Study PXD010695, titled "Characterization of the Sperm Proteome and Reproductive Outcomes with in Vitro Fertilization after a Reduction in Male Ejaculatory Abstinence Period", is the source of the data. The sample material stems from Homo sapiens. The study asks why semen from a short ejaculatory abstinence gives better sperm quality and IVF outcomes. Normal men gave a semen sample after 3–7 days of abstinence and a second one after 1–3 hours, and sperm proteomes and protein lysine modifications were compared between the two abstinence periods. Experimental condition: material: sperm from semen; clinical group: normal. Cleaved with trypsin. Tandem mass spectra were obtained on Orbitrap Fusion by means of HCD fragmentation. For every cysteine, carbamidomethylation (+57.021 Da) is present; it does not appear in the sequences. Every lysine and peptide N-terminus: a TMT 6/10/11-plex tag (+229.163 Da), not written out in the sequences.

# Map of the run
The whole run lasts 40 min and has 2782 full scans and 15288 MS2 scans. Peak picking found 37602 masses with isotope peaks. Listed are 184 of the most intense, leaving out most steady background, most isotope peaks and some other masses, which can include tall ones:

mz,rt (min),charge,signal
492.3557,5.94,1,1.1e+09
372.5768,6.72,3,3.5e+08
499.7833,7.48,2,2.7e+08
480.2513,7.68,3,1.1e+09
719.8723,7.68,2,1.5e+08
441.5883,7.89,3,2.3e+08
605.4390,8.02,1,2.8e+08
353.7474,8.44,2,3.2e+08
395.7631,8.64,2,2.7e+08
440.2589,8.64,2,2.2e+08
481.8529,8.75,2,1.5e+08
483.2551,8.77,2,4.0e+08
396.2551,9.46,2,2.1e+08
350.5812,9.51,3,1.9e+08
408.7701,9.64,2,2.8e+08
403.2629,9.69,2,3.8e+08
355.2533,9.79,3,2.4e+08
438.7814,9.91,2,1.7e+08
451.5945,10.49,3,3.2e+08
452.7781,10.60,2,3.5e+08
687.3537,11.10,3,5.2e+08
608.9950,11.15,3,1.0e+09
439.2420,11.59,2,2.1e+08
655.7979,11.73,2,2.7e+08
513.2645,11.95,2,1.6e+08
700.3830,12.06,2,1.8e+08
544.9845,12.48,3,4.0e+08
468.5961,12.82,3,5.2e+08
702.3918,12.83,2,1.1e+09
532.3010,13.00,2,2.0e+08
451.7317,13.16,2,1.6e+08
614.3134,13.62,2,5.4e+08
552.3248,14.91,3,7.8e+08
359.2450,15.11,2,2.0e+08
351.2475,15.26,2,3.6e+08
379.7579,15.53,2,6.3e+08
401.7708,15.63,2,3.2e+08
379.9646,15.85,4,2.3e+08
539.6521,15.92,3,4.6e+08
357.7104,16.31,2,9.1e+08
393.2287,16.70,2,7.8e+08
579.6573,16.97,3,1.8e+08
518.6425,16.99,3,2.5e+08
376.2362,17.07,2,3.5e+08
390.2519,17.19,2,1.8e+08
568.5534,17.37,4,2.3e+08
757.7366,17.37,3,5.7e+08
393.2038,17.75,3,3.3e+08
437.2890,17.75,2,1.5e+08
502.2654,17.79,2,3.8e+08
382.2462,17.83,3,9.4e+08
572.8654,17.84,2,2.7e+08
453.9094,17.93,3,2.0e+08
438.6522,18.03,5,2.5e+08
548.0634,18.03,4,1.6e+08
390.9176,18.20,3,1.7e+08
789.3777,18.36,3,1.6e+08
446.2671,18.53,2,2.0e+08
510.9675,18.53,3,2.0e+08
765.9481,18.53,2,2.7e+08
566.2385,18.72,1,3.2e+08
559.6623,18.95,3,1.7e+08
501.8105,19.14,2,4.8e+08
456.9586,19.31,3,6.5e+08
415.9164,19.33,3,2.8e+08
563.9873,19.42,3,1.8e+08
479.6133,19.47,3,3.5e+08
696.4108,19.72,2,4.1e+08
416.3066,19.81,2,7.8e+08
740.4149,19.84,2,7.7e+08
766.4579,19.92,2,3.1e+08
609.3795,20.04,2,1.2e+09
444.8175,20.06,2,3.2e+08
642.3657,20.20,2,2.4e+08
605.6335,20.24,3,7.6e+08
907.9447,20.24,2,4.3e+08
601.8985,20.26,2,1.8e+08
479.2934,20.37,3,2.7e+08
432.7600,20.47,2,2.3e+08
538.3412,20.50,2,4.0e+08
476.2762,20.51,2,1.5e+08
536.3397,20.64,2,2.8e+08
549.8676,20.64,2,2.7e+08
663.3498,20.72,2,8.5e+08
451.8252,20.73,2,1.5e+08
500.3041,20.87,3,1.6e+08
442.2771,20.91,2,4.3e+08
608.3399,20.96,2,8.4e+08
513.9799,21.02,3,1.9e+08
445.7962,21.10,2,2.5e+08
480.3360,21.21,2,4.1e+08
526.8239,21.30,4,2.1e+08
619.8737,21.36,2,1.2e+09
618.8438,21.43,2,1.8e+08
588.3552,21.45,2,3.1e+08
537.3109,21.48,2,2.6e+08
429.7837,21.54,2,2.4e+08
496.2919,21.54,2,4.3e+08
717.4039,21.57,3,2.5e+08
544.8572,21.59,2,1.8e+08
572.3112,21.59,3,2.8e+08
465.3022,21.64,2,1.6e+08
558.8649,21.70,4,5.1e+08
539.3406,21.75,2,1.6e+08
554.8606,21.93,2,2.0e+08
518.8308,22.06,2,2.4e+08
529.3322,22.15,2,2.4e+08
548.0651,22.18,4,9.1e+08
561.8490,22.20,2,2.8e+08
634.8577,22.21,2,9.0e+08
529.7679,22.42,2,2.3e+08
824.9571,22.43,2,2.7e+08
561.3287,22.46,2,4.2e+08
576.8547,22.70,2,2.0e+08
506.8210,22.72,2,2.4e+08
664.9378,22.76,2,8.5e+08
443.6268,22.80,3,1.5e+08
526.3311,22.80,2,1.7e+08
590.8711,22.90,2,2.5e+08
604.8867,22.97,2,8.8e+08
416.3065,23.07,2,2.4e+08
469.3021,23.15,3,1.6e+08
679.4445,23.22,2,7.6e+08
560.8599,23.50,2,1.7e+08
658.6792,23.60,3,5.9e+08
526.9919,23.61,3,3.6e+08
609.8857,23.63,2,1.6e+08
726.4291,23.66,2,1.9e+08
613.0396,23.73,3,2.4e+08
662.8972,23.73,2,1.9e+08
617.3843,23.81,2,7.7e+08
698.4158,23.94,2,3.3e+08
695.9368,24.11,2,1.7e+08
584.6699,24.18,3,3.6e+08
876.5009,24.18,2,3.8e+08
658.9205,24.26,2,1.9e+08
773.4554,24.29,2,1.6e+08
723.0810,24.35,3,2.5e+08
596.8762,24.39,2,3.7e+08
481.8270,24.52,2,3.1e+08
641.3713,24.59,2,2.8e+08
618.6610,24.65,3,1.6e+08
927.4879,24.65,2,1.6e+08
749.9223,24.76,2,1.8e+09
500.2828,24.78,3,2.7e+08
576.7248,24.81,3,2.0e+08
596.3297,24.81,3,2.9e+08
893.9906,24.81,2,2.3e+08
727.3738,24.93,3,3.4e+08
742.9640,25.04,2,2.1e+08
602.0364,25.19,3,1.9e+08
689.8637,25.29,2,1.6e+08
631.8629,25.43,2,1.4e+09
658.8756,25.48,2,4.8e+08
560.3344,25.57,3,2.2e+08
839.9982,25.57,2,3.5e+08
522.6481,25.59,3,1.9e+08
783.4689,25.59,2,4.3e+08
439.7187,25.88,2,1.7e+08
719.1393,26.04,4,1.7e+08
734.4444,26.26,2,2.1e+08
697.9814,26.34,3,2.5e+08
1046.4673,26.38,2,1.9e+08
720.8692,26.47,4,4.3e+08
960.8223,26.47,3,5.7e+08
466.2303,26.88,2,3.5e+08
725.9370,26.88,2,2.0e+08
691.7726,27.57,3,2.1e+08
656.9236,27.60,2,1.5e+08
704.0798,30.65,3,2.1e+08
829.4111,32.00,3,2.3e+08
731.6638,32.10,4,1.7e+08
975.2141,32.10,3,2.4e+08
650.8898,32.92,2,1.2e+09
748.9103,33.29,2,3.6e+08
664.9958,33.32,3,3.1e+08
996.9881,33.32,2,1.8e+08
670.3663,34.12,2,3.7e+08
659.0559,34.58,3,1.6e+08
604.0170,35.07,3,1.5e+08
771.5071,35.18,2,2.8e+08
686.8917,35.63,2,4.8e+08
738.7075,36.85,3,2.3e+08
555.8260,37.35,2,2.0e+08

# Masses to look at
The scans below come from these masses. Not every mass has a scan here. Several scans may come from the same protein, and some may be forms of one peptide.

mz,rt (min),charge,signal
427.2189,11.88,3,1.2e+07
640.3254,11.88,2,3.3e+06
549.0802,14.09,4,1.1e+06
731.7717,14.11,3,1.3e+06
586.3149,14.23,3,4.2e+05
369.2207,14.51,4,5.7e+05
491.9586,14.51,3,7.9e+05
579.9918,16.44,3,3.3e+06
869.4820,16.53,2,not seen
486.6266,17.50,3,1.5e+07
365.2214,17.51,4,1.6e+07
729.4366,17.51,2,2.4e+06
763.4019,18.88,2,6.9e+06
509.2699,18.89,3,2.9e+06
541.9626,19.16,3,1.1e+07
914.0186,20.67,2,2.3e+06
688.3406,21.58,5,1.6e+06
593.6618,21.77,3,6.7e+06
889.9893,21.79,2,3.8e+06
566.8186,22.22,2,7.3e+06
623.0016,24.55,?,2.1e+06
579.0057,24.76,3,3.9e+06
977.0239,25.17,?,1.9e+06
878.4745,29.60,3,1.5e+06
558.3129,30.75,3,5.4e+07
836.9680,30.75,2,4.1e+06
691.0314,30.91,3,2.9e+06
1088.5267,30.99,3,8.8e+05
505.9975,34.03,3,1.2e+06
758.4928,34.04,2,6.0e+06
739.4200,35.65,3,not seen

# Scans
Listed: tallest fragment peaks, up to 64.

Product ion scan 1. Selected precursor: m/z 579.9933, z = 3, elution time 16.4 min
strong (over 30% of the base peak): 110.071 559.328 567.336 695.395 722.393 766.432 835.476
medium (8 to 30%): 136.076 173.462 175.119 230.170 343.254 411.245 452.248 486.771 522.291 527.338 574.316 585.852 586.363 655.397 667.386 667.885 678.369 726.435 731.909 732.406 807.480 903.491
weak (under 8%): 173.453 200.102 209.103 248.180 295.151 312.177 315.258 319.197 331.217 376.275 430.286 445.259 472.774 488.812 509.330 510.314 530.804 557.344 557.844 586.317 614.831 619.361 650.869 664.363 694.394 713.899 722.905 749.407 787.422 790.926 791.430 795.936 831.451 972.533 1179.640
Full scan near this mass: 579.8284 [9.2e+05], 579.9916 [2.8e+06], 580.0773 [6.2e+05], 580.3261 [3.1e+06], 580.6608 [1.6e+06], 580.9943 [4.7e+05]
Assignment: TVEYLHAQGVVHR - 0.99
Peak annotations: 175.119 y1, 312.177 y2, 411.245 y3, 510.314 y4, 567.336 y5, 695.395 y6, 766.432 y7, 903.491 y8, 452.248 y8++, 1179.640 y10, 331.217 b1, 430.286 b2, 559.328 b3, 722.393 b4, 835.476 b5, 972.533 b6, 486.771 b6++, 522.291 b7++, 586.317 b8++, 614.831 b9++, 664.363 b10++, 713.899 b11++, 295.151 y2-NH3, 678.369 y6-NH3, 749.407 y7-NH3, 694.394 a4, 807.480 a5, 574.316 precursor-NH3+++, 200.102 int AQ, 209.103 int HA, 110.071 H immonium, 136.076 Y immonium, 230.170 intact tag
Looks chimeric with: IPSQAQEYGHKENK (4+, m/z 579.83): 376.275 y1, 527.338 b3, 619.361 y3, 655.397 b4, 726.435 b5

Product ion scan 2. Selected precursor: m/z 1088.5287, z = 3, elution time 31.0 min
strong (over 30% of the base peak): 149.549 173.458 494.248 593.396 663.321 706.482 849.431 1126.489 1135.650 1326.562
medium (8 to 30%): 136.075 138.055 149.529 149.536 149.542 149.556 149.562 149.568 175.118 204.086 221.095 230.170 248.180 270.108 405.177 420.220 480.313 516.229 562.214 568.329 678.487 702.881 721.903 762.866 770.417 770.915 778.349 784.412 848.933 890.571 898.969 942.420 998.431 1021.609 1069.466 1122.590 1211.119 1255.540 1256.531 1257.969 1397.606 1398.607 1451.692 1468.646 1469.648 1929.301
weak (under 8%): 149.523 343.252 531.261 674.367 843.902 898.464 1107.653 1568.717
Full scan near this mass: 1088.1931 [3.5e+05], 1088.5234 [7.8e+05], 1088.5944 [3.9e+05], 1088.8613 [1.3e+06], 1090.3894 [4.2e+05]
Assignment: IHLLPSMNPDGYEVAAAEGAGYN[Deamidated]GWTSGR - 0.99
Peak annotations: 175.118 y1, 420.220 y4, 663.321 y6, 778.349 y7, 998.431 y9, 1069.466 y10, 1126.489 y11, 1255.540 y12, 1326.562 y13, 1397.606 y14, 1468.646 y15, 343.252 b1, 480.313 b2, 593.396 b3, 706.482 b4, 890.571 b6, 1021.609 b7, 1135.650 b8, 568.329 b8++, 674.367 b10++, 702.881 b11++, 784.412 b12++, 848.933 b13++, 898.464 b14++, 678.487 a4, 1107.653 a8, 270.108 int PDG, 562.214 int PDGYE, 136.075 Y immonium, 230.170 intact tag, 849.431 b13++ iso1, 898.969 b14++ iso1, 1398.607 y14 iso1, 1469.648 y15 iso1

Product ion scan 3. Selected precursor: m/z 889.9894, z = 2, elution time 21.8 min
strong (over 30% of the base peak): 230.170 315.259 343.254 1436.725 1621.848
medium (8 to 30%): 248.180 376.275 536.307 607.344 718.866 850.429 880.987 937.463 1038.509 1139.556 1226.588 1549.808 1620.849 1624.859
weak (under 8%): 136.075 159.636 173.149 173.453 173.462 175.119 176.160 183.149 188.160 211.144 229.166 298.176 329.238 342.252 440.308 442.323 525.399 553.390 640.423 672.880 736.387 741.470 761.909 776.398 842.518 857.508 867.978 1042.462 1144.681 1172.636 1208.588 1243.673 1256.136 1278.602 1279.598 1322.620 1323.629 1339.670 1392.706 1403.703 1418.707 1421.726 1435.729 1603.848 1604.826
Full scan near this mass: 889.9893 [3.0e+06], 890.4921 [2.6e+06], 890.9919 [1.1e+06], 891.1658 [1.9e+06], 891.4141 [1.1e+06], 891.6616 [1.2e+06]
Assignment: LPLSTTSNEACK - 0.99
Peak annotations: 376.275 y1, 536.307 y2, 607.344 y3, 736.387 y4, 850.429 y5, 937.463 y6, 1038.509 y7, 1139.556 y8, 1226.588 y9, 1339.670 y10, 1436.725 y11, 718.866 y11++, 343.254 b1, 440.308 b2, 553.390 b3, 640.423 b4, 741.470 b5, 842.518 b6, 1172.636 b9, 1243.673 b10, 1403.703 b11, 1208.588 y9-H2O, 1418.707 y11-H2O, 315.259 a1, 525.399 a3, 880.987 precursor-H2O++, 183.149 int PL-CO, 211.144 int PL, 298.176 int PLS, 230.170 intact tag

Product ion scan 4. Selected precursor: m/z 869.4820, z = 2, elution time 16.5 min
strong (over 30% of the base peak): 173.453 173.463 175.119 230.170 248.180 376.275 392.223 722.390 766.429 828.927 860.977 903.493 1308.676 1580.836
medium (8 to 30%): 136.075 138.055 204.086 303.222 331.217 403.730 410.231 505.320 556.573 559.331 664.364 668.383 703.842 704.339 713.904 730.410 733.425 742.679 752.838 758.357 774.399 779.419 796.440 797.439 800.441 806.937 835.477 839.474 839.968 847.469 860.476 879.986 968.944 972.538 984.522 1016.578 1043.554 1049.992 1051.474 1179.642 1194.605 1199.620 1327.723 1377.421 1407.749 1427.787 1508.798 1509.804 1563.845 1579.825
The same neutral mass as scan 1, at another charge and at about the same time. Shared peaks include scan 1's b5, b6, b10++, b11++, y1, y7, y8 and y10.
Assignment: TVEYLHAQGVVHR - 0.99
Peak annotations: 175.119 y1, 766.429 y7, 903.493 y8, 1016.578 y9, 1179.642 y10, 1308.676 y11, 1407.749 y12, 331.217 b1, 559.331 b3, 722.390 b4, 835.477 b5, 972.538 b6, 1043.554 b7, 1327.723 b10, 664.364 b10++, 713.904 b11++, 1563.845 b12, 303.222 a1, 860.476 precursor-H2O++, 860.977 precursor-NH3++, 136.075 Y immonium, 230.170 intact tag

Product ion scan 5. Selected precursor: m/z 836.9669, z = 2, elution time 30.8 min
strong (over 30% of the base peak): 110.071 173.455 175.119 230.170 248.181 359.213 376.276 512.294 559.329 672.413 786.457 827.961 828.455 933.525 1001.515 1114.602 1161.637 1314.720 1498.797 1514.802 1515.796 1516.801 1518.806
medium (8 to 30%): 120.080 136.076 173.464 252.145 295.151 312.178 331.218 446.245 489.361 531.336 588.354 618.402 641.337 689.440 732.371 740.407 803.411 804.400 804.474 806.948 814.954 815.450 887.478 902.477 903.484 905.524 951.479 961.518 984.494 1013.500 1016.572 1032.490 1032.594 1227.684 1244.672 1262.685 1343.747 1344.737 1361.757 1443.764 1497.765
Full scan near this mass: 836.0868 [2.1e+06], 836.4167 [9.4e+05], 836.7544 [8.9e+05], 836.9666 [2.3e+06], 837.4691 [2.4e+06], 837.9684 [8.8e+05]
Assignment: ESLLNFVETVHR - 0.99
Peak annotations: 175.119 y1, 312.178 y2, 512.294 y4, 641.337 y5, 740.407 y6, 887.478 y7, 1001.515 y8, 1114.602 y9, 1227.684 y10, 1314.720 y11, 359.213 b1, 446.245 b2, 559.329 b3, 672.413 b4, 786.457 b5, 933.525 b6, 1032.594 b7, 1161.637 b8, 1262.685 b9, 1361.757 b10, 295.151 y2-NH3, 984.494 y8-NH3, 1244.672 b9-H2O, 1343.747 b10-H2O, 1344.737 b10-NH3, 331.218 a1, 531.336 a3, 905.524 a6, 827.961 precursor-H2O++, 828.455 precursor-NH3++, 110.071 H immonium, 120.080 F immonium, 230.170 intact tag

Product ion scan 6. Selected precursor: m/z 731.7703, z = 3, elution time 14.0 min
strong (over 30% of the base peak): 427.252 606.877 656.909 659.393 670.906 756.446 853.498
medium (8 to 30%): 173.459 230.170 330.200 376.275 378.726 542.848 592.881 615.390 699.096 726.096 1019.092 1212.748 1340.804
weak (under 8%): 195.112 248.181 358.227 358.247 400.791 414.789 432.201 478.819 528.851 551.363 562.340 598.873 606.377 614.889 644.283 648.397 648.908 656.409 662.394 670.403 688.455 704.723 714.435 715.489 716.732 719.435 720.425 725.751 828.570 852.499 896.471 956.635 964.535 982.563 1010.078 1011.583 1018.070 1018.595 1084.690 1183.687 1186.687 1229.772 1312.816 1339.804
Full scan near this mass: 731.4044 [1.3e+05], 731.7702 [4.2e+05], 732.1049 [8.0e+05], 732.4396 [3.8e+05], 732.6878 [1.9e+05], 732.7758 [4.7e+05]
Assignment: QKIQQQQPPPGEK - 0.99
Peak annotations: 376.275 y1, 562.340 y3, 659.393 y4, 330.200 y4++, 756.446 y5, 378.726 y5++, 853.498 y6, 427.252 y6++, 358.227 b1, 715.489 b2, 358.247 b2++, 828.570 b3, 414.789 b3++, 956.635 b4, 478.819 b4++, 1084.690 b5, 542.848 b5++, 1212.748 b6, 606.877 b6++, 1340.804 b7, 670.906 b7++, 719.435 b8++, 964.535 y7-NH3, 662.394 b7-NH3++, 1312.816 a7, 726.096 precursor-NH3+++, 195.112 int PP, 230.170 intact tag

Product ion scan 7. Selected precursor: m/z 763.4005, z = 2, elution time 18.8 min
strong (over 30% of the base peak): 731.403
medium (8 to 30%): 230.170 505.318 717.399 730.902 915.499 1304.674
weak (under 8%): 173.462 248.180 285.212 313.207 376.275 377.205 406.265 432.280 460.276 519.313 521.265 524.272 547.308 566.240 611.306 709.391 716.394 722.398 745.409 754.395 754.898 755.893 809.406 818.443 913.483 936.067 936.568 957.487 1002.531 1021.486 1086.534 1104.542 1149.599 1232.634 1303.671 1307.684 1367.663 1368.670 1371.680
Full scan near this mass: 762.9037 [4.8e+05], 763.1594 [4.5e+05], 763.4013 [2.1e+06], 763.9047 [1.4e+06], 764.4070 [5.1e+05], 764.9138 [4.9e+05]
Assignment: M[Oxidation]FSPTPDEK - 0.99
Peak annotations: 376.275 y1, 505.318 y2, 717.399 y4, 818.443 y5, 915.499 y6, 1002.531 y7, 1149.599 y8, 377.205 b1, 524.272 b2, 611.306 b3, 809.406 b5, 1021.486 b7, 460.276 b2-CH4SO, 547.308 b3-CH4SO, 745.409 b5-CH4SO, 957.487 b7-CH4SO, 1086.534 b8-CH4SO, 731.403 precursor-CH4SO++, 754.395 precursor-H2O++, 230.170 intact tag, 754.898 precursor-H2O++ iso1

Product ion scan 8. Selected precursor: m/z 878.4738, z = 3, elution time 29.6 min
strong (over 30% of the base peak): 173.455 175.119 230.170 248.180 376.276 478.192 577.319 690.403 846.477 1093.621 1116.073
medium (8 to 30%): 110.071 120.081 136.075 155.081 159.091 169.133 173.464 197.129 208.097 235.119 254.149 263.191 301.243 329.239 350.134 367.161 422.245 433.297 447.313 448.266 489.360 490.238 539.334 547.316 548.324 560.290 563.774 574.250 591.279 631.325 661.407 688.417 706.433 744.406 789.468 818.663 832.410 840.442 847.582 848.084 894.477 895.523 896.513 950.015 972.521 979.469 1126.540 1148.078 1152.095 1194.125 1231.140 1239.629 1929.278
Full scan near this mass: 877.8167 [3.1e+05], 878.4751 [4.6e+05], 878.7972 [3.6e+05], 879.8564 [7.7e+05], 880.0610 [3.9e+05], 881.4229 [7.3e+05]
Assignment: NTN[Deamidated]GSQFFITTVPTPHLDGK - 0.85; N[Deamidated]TNGSQFFITTVPTPHLDGK - 0.15
Peak annotations, taking the likeliest candidate: 376.276 y1, 433.297 y2, 548.324 y3, 661.407 y4, 895.523 y6, 448.266 y6++, 1093.621 y8, 547.316 y8++, 560.290 b3, 832.410 b6, 979.469 b7, 1126.540 b8, 1239.629 b9, 110.071 H immonium, 120.081 F immonium, 230.170 intact tag

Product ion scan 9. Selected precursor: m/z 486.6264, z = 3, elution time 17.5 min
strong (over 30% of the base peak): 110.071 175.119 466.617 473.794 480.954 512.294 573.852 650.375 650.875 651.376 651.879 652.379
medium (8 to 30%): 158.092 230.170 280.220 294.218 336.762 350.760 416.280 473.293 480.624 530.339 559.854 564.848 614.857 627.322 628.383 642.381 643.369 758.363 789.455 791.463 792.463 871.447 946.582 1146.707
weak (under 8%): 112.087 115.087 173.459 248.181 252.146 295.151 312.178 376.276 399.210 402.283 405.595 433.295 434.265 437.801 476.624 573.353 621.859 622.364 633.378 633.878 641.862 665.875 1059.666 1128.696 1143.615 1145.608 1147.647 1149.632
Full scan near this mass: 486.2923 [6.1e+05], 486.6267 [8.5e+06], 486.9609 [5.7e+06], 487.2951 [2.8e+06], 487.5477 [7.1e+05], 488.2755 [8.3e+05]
Assignment: KLMDLSHR - 0.99
Peak annotations: 175.119 y1, 312.178 y2, 399.210 y3, 512.294 y4, 627.322 y5, 758.363 y6, 871.447 y7, 294.218 b1++, 350.760 b2++, 416.280 b3++, 946.582 b4, 473.794 b4++, 1059.666 b5, 530.339 b5++, 1146.707 b6, 573.852 b6++, 642.381 b7++, 158.092 y1-NH3, 295.151 y2-NH3, 1128.696 b6-H2O, 564.848 b6-H2O++, 633.378 b7-H2O++, 480.624 precursor-H2O+++, 480.954 precursor-NH3+++, 110.071 H immonium, 112.087 R-NH3 immonium, 230.170 intact tag, 633.878 b7-H2O++ iso1

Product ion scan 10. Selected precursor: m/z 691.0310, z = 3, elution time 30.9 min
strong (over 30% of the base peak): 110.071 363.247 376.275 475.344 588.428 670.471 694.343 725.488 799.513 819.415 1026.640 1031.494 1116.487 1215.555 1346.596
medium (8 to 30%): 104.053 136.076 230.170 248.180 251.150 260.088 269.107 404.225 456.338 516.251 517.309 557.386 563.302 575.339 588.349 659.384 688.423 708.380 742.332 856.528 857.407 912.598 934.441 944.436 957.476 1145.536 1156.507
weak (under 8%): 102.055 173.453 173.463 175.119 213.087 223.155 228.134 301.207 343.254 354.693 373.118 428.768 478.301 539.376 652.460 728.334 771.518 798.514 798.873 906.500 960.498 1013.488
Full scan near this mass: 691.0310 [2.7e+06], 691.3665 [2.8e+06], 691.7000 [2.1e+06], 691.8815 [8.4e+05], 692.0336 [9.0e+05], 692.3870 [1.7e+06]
Assignment: AFDMYSGDVMHLVK - 0.99
Peak annotations: 376.275 y1, 475.344 y2, 588.428 y3, 725.488 y4, 363.247 y4++, 856.528 y5, 428.768 y5++, 478.301 y6++, 301.207 b1, 563.302 b3, 694.343 b4, 857.407 b5, 944.436 b6, 1116.487 b8, 1215.555 b9, 1346.596 b10, 742.332 b11++, 798.873 b12++, 223.155 int HL-CO, 251.150 int HL, 260.088 int SGD, 269.107 int MH, 104.053 M immonium, 110.071 H immonium, 136.076 Y immonium, 230.170 intact tag

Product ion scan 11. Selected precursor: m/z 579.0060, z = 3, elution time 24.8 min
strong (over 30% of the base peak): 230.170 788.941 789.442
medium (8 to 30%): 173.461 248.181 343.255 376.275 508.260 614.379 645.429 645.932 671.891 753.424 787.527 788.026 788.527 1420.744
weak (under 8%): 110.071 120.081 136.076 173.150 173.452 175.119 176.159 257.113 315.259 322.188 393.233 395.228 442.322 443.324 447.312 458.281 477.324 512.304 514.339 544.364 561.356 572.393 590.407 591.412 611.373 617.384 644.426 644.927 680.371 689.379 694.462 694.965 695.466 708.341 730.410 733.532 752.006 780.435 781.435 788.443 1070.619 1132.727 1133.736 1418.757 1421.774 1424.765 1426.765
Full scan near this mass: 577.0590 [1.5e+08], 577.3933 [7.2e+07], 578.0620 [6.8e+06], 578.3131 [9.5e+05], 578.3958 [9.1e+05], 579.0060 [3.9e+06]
Assignment: YDAEFFKK - 0.98
Peak annotations: 376.275 y1, 733.532 y2, 514.339 y4++, 614.379 y6++, 671.891 y7++, 393.233 b1, 508.260 b2, 708.341 b4, 680.371 b7++, 120.081 F immonium, 136.076 Y immonium, 230.170 intact tag

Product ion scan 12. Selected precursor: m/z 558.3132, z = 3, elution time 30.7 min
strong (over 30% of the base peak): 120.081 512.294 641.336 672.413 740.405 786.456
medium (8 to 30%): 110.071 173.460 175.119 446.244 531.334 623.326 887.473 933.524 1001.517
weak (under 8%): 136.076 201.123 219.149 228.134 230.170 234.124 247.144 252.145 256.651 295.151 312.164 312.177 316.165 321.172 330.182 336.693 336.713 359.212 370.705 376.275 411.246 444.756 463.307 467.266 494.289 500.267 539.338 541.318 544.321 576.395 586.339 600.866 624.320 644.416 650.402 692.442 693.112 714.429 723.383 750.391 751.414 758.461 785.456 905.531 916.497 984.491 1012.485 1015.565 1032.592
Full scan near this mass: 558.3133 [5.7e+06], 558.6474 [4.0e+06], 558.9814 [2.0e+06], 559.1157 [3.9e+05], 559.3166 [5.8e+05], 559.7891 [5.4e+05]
The same neutral mass as scan 5, at another charge and at about the same time. Recurring here: that scan's b7, y1, y2, y4, y5, y6, y7 and y8.
Assignment: ESLLNFVETVHR - 0.99
Peak annotations: 175.119 y1, 312.177 y2, 411.246 y3, 512.294 y4, 256.651 y4++, 641.336 y5, 321.172 y5++, 740.405 y6, 370.705 y6++, 887.473 y7, 1001.517 y8, 359.212 b1, 446.244 b2, 672.413 b4, 786.456 b5, 933.524 b6, 1032.592 b7, 295.151 y2-NH3, 494.289 y4-H2O, 623.326 y5-H2O, 312.164 y5-H2O++, 723.383 y6-NH3, 984.491 y8-NH3, 541.318 b3-H2O, 916.497 b6-NH3, 1015.565 b7-NH3, 531.334 a3, 644.416 a4, 758.461 a5, 905.531 a6, 201.123 int SL, 219.149 int FV-CO, 228.134 int LN, 247.144 int FV, 110.071 H immonium, 120.081 F immonium, 230.170 intact tag

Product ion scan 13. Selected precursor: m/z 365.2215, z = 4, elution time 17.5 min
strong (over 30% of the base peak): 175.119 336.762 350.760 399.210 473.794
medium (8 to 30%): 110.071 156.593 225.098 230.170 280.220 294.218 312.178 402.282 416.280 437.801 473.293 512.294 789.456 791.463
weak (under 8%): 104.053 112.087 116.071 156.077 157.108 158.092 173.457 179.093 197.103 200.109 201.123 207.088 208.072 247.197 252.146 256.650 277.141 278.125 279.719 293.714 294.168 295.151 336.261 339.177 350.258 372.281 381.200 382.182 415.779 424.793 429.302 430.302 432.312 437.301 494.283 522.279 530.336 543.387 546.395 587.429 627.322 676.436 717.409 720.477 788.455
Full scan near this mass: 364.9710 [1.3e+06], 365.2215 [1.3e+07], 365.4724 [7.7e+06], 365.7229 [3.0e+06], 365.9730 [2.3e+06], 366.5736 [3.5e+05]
Same neutral mass as scan 9, in a different charge state and at about the same time. Shared peaks include that scan's b3++, b4++, b5++, y1, y2, y3, y4 and y5.
Assignment: KLMDLSHR - 0.99
Peak annotations: 175.119 y1, 312.178 y2, 156.593 y2++, 399.210 y3, 200.109 y3++, 512.294 y4, 256.650 y4++, 627.322 y5, 587.429 b1, 294.218 b1++, 350.760 b2++, 416.280 b3++, 473.794 b4++, 530.336 b5++, 157.108 y1-H2O, 158.092 y1-NH3, 294.168 y2-H2O, 295.151 y2-NH3, 381.200 y3-H2O, 382.182 y3-NH3, 494.283 y4-H2O, 197.103 int SH-CO, 201.123 int LS, 207.088 int SH-H2O, 225.098 int SH, 104.053 M immonium, 110.071 H immonium, 112.087 R-NH3 immonium, 230.170 intact tag

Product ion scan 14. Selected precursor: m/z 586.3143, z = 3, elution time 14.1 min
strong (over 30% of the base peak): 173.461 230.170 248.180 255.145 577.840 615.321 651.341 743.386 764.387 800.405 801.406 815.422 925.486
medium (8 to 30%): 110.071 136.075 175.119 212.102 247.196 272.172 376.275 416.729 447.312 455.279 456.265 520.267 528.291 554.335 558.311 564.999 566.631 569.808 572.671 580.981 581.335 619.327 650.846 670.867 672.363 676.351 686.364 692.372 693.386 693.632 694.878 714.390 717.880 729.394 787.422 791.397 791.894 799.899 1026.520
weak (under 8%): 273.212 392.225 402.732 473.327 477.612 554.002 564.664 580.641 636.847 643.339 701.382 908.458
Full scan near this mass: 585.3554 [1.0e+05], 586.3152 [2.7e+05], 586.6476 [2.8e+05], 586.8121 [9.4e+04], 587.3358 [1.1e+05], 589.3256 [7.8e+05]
Assignment: PEYGRPNVSAANPR - 0.99
Peak annotations: 175.119 y1, 272.172 y2, 528.291 y5, 615.321 y6, 714.390 y7, 925.486 y9, 569.808 y11++, 651.341 y12++, 456.265 b2, 619.327 b3, 676.351 b4, 416.729 b5++, 650.846 b10++, 686.364 b11++, 743.386 b12++, 255.145 y2-NH3, 908.458 y9-NH3, 815.422 b5-NH3, 1026.520 b7-NH3, 580.641 precursor-NH3+++, 136.075 Y immonium, 230.170 intact tag, 580.981 precursor-NH3+++ iso1

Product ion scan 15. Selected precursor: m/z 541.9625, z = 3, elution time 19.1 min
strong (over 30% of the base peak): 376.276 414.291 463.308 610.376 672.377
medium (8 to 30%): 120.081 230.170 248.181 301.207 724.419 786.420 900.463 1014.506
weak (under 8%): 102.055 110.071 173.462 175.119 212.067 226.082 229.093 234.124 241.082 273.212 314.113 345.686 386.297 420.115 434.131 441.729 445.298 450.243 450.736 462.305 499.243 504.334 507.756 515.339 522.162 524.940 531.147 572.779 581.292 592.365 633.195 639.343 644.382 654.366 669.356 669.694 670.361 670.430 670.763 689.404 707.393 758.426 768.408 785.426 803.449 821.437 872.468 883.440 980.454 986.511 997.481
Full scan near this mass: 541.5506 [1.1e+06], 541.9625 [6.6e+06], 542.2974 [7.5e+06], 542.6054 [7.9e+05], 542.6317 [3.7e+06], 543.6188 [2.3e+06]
Assignment: AIEENNNFSK - 0.70; ALEENNNFSK - 0.30
Peak annotations, taking the likeliest candidate: 376.276 y1, 463.308 y2, 610.376 y3, 724.419 y4, 301.207 b1, 414.291 b2, 672.377 b4, 786.420 b5, 900.463 b6, 1014.506 b7, 445.298 y2-H2O, 592.365 y3-H2O, 707.393 y4-NH3, 821.437 y5-NH3, 654.366 b4-H2O, 768.408 b5-H2O, 883.440 b6-NH3, 997.481 b7-NH3, 273.212 a1, 386.297 a2, 515.339 a3, 644.382 a4, 758.426 a5, 872.468 a6, 986.511 a7, 229.093 int NN, 102.055 E immonium, 120.081 F immonium, 230.170 intact tag

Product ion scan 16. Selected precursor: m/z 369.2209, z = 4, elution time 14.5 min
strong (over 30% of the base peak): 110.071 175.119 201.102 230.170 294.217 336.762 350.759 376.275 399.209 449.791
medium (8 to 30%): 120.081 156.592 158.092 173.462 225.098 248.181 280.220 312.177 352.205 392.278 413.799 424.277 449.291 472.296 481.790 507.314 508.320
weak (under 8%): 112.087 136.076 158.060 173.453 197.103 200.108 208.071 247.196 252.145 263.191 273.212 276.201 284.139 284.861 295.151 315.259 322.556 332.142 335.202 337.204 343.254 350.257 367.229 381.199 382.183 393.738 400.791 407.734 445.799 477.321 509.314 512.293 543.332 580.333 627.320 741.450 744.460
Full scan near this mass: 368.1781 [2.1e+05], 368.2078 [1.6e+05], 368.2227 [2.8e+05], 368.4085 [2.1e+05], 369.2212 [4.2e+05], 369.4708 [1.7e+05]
Relative to scan 9, this peptide measures about 16.00 Da heavier. Recurring here: that scan's b1++, b2++, y1, y2, y3, y4 and y5. Shifted by that mass, divided by the ion's charge: scan 9's b3++ to 424.277, b4++ to 481.790.
Assignment: KLM[Oxidation]DLSHR - 0.99
Peak annotations: 175.119 y1, 312.177 y2, 156.592 y2++, 399.209 y3, 200.108 y3++, 512.293 y4, 627.320 y5, 294.217 b1++, 350.759 b2++, 424.277 b3++, 481.790 b4++, 158.092 y1-NH3, 295.151 y2-NH3, 381.199 y3-H2O, 382.183 y3-NH3, 110.071 H immonium, 112.087 R-NH3 immonium, 230.170 intact tag

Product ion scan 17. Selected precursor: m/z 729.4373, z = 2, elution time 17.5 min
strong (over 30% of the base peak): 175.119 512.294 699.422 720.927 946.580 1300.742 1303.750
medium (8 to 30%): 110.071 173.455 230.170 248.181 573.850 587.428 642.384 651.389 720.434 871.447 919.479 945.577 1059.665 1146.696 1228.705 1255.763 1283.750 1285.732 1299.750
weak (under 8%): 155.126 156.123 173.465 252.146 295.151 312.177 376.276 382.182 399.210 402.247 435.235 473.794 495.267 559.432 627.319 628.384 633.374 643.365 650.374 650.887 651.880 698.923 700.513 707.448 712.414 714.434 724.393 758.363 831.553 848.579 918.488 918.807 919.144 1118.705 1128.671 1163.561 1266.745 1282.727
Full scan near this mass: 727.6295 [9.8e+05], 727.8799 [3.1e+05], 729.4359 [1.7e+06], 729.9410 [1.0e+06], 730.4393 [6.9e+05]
The same neutral mass as scan 9, in a different charge state and at about the same time. Shared peaks include scan 9's b7++, y1, y2, y3, y4, y5, y6 and y7.
Assignment: KLMDLSHR - 0.99
Peak annotations: 175.119 y1, 312.177 y2, 399.210 y3, 512.294 y4, 627.319 y5, 758.363 y6, 871.447 y7, 587.428 b1, 700.513 b2, 831.553 b3, 946.580 b4, 473.794 b4++, 1059.665 b5, 1146.696 b6, 573.850 b6++, 1283.750 b7, 642.384 b7++, 295.151 y2-NH3, 382.182 y3-NH3, 495.267 y4-NH3, 633.374 b7-H2O++, 559.432 a1, 1118.705 a6, 1255.763 a7, 720.434 precursor-H2O++, 720.927 precursor-NH3++, 110.071 H immonium, 230.170 intact tag

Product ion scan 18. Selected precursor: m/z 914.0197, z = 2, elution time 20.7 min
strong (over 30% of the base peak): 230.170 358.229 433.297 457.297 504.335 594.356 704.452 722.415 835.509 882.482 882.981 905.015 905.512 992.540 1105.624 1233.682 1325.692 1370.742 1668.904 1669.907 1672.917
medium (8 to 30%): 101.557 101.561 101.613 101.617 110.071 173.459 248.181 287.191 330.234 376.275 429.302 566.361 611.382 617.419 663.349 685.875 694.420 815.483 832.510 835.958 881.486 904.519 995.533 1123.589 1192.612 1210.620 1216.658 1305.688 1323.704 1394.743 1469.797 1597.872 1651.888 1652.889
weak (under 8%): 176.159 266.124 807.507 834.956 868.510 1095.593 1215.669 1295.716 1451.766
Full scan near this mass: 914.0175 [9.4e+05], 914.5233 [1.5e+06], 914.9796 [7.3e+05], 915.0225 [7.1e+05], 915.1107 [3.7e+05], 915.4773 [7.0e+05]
Assignment: GAVHQLCQSLAGK - 0.99
Peak annotations: 376.275 y1, 433.297 y2, 504.335 y3, 617.419 y4, 704.452 y5, 832.510 y6, 992.540 y7, 1105.624 y8, 1233.682 y9, 1370.742 y10, 685.875 y10++, 287.191 b1, 358.229 b2, 457.297 b3, 594.356 b4, 722.415 b5, 995.533 b7, 1123.589 b8, 1210.620 b9, 1323.704 b10, 1394.743 b11, 1451.766 b12, 815.483 y6-NH3, 1215.669 y9-H2O, 1216.658 y9-NH3, 1192.612 b9-H2O, 1305.688 b10-H2O, 330.234 a2, 429.302 a3, 566.361 a4, 694.420 a5, 1095.593 a8, 1295.716 a10, 905.015 precursor-H2O++, 905.512 precursor-NH3++, 266.124 int HQ, 110.071 H immonium, 230.170 intact tag

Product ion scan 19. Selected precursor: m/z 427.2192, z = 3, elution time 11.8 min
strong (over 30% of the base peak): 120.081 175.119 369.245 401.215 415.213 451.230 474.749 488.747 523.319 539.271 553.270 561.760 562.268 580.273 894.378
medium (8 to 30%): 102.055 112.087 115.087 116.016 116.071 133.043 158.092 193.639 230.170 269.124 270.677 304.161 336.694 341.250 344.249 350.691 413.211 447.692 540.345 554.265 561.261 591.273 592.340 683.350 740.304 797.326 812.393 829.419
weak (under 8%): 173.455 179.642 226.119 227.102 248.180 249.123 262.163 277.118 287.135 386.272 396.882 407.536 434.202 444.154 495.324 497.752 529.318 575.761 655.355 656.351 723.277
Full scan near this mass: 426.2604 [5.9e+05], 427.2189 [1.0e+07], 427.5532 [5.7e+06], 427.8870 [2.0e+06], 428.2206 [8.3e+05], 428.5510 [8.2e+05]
Assignment: RPGCEFER - 0.99
Peak annotations: 175.119 y1, 304.161 y2, 451.230 y3, 226.119 y3++, 580.273 y4, 740.304 y5, 797.326 y6, 894.378 y7, 447.692 y7++, 386.272 b1, 193.639 b1++, 540.345 b3, 270.677 b3++, 350.691 b4++, 829.419 b5, 415.213 b5++, 488.747 b6++, 553.270 b7++, 158.092 y1-NH3, 287.135 y2-NH3, 434.202 y3-NH3, 562.268 y4-H2O, 723.277 y5-NH3, 523.319 b3-NH3, 262.163 b3-NH3++, 683.350 b4-NH3, 812.393 b5-NH3, 249.123 int EF-CO, 277.118 int EF, 444.154 int PGCE, 102.055 E immonium, 112.087 R-NH3 immonium, 120.081 F immonium, 133.043 C(cam) immonium, 230.170 intact tag

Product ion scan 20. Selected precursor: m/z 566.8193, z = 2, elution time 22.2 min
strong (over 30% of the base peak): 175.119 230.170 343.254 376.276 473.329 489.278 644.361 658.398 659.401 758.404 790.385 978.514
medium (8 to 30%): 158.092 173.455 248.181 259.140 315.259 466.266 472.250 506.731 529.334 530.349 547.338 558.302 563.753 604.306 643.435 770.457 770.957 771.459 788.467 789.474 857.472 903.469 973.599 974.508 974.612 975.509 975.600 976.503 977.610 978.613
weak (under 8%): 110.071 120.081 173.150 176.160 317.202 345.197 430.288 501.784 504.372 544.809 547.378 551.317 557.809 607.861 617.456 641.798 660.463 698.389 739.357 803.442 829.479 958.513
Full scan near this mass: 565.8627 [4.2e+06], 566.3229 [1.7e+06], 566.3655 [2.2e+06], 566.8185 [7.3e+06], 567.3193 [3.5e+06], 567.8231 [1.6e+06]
Assignment: IWN[Deamidated]NVTR - 0.99
Peak annotations: 175.119 y1, 489.278 y4, 604.306 y5, 790.385 y6, 343.254 b1, 529.334 b2, 644.361 b3, 758.404 b4, 857.472 b5, 958.513 b6, 158.092 y1-NH3, 259.140 y2-NH3, 472.250 y4-NH3, 315.259 a1, 829.479 a5, 557.809 precursor-H2O++, 558.302 precursor-NH3++, 230.170 intact tag

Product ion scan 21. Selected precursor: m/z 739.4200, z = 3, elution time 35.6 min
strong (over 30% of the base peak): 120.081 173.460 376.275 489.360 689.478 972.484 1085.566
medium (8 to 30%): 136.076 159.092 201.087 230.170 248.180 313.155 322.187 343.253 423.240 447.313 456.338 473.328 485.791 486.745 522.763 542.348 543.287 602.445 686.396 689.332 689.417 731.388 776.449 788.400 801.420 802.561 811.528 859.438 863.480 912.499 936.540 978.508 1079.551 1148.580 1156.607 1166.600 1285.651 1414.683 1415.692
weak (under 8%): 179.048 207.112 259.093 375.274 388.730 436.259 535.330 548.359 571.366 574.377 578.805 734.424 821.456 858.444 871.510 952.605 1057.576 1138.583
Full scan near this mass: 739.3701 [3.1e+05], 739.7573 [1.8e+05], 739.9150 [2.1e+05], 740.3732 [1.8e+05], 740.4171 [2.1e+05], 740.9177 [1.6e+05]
Assignment: unidentified
Some peaks fit a peptide that may have been co-isolated: LAGAFSSDTSFF (2+, m/z 739.87): 313.155 y2, 542.348 b4, 689.417 b5, 776.449 b6, 863.480 b7, 978.508 b8, 1079.551 b9

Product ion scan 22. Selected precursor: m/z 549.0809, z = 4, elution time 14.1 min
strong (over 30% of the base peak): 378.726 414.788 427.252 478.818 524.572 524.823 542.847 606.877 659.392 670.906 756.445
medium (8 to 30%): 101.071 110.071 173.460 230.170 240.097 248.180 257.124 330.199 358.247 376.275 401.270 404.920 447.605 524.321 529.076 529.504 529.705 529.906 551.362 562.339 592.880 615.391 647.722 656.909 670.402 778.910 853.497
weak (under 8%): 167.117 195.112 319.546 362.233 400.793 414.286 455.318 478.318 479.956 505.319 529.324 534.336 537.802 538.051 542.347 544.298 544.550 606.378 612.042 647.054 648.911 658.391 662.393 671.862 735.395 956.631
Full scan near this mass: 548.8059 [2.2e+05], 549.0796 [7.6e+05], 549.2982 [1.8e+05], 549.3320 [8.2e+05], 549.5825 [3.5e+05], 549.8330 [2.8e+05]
Same neutral mass as scan 6, at another charge and at about the same time. The peaks in common include that scan's y1, y3, y4, y4++, y5, y5++, y6 and y6++.
Assignment: QKIQQQQPPPGEK - 0.99
Peak annotations: 376.275 y1, 505.319 y2, 562.339 y3, 659.392 y4, 330.199 y4++, 756.445 y5, 378.726 y5++, 853.497 y6, 427.252 y6++, 358.247 b2++, 414.788 b3++, 956.631 b4, 478.818 b4++, 542.847 b5++, 606.877 b6++, 670.906 b7++, 534.336 b5-NH3++, 662.393 b7-NH3++, 167.117 int PP-CO, 195.112 int PP, 257.124 int QQ, 101.071 Q immonium, 230.170 intact tag

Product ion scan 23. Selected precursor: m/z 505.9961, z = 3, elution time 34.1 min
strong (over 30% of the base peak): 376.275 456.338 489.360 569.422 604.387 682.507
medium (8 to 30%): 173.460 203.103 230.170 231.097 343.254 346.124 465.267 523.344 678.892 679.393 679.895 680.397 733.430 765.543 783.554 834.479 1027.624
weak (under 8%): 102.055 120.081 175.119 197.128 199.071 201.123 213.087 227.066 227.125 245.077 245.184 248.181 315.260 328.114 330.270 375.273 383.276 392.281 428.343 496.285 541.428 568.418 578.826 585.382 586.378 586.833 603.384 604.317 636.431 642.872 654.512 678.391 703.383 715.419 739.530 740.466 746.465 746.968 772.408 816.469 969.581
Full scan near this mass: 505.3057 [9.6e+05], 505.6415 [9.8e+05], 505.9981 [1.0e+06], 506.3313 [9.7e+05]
Assignment: ILLITEDLK - 0.99
Peak annotations: 376.275 y1, 489.360 y2, 245.184 y2++, 604.387 y3, 733.430 y4, 834.479 y5, 343.254 b1, 456.338 b2, 569.422 b3, 682.507 b4, 783.554 b5, 1027.624 b7, 586.378 y3-H2O, 715.419 y4-H2O, 816.469 y5-H2O, 765.543 b5-H2O, 315.260 a1, 428.343 a2, 541.428 a3, 654.512 a4, 203.103 int TE-CO, 213.087 int TE-H2O, 227.066 int ED-H2O, 231.097 int TE, 245.077 int ED, 328.114 int TED-H2O, 346.124 int TED, 102.055 E immonium, 230.170 intact tag

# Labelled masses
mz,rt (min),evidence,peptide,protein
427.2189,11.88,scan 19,RPGCEFER,CPZ
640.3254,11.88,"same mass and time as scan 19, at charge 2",RPGCEFER,CPZ
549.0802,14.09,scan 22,QKIQQQQPPPGEK,VARS1
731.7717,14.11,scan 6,QKIQQQQPPPGEK,VARS1
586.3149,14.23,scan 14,PEYGRPNVSAANPR,VARS1
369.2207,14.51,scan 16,KLM[Oxidation]DLSHR,NUP54
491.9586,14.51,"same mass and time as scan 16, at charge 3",KLM[Oxidation]DLSHR,NUP54
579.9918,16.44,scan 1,TVEYLHAQGVVHR,RPS6KA3
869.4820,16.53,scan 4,TVEYLHAQGVVHR,RPS6KA3
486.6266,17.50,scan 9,KLMDLSHR,NUP54
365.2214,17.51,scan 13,KLMDLSHR,NUP54
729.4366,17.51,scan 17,KLMDLSHR,NUP54
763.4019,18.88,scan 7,M[Oxidation]FSPTPDEK,CPZ
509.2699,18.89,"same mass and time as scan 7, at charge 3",M[Oxidation]FSPTPDEK,CPZ
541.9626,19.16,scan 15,AIEENNNFSK (I or L uncertain),STMN1 (or a close relative)
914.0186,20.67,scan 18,GAVHQLCQSLAGK,QDPR
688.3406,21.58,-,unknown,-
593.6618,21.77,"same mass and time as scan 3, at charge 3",LPLSTTSNEACK,TTC38
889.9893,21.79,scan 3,LPLSTTSNEACK,TTC38
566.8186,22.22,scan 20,IWN[Deamidated]NVTR,VARS1
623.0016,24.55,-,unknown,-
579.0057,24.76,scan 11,YDAEFFKK,NBAS
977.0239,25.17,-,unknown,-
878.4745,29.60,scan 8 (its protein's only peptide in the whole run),NTN[Deamidated]GSQFFITTVPTPHLDGK (site uncertain),PPID (rests on one peptide)
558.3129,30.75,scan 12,ESLLNFVETVHR,CPZ
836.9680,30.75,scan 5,ESLLNFVETVHR,CPZ
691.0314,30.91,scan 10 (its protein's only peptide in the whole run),AFDMYSGDVMHLVK,FAM3D (rests on one peptide)
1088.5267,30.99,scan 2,IHLLPSMNPDGYEVAAAEGAGYN[Deamidated]GWTSGR,CPZ
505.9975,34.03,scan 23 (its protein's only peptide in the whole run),ILLITEDLK,PPID (rests on one peptide)
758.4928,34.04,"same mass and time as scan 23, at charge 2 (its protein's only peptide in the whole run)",ILLITEDLK,PPID (rests on one peptide)
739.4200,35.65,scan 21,unknown,-

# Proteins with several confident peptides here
- Scans 2, 5, 7, 12 and 19: 4 peptides of Carboxypeptidase Z (CPZ, Q66K79). These scans cover residues 19-26, 285-313, 401-409 and 493-504 of its 652 residues.
- Scans 6, 14, 20 and 22: 3 peptides of Valine--tRNA ligase (VARS1, P26640). These scans cover residues 183-189, 251-263 and 321-334 of its 1264 residues.
- Scans 8 and 23: 2 peptides of Peptidyl-prolyl cis-trans isomerase D (PPID, Q08752). These scans cover residues 126-145 and 219-227 of its 370 residues.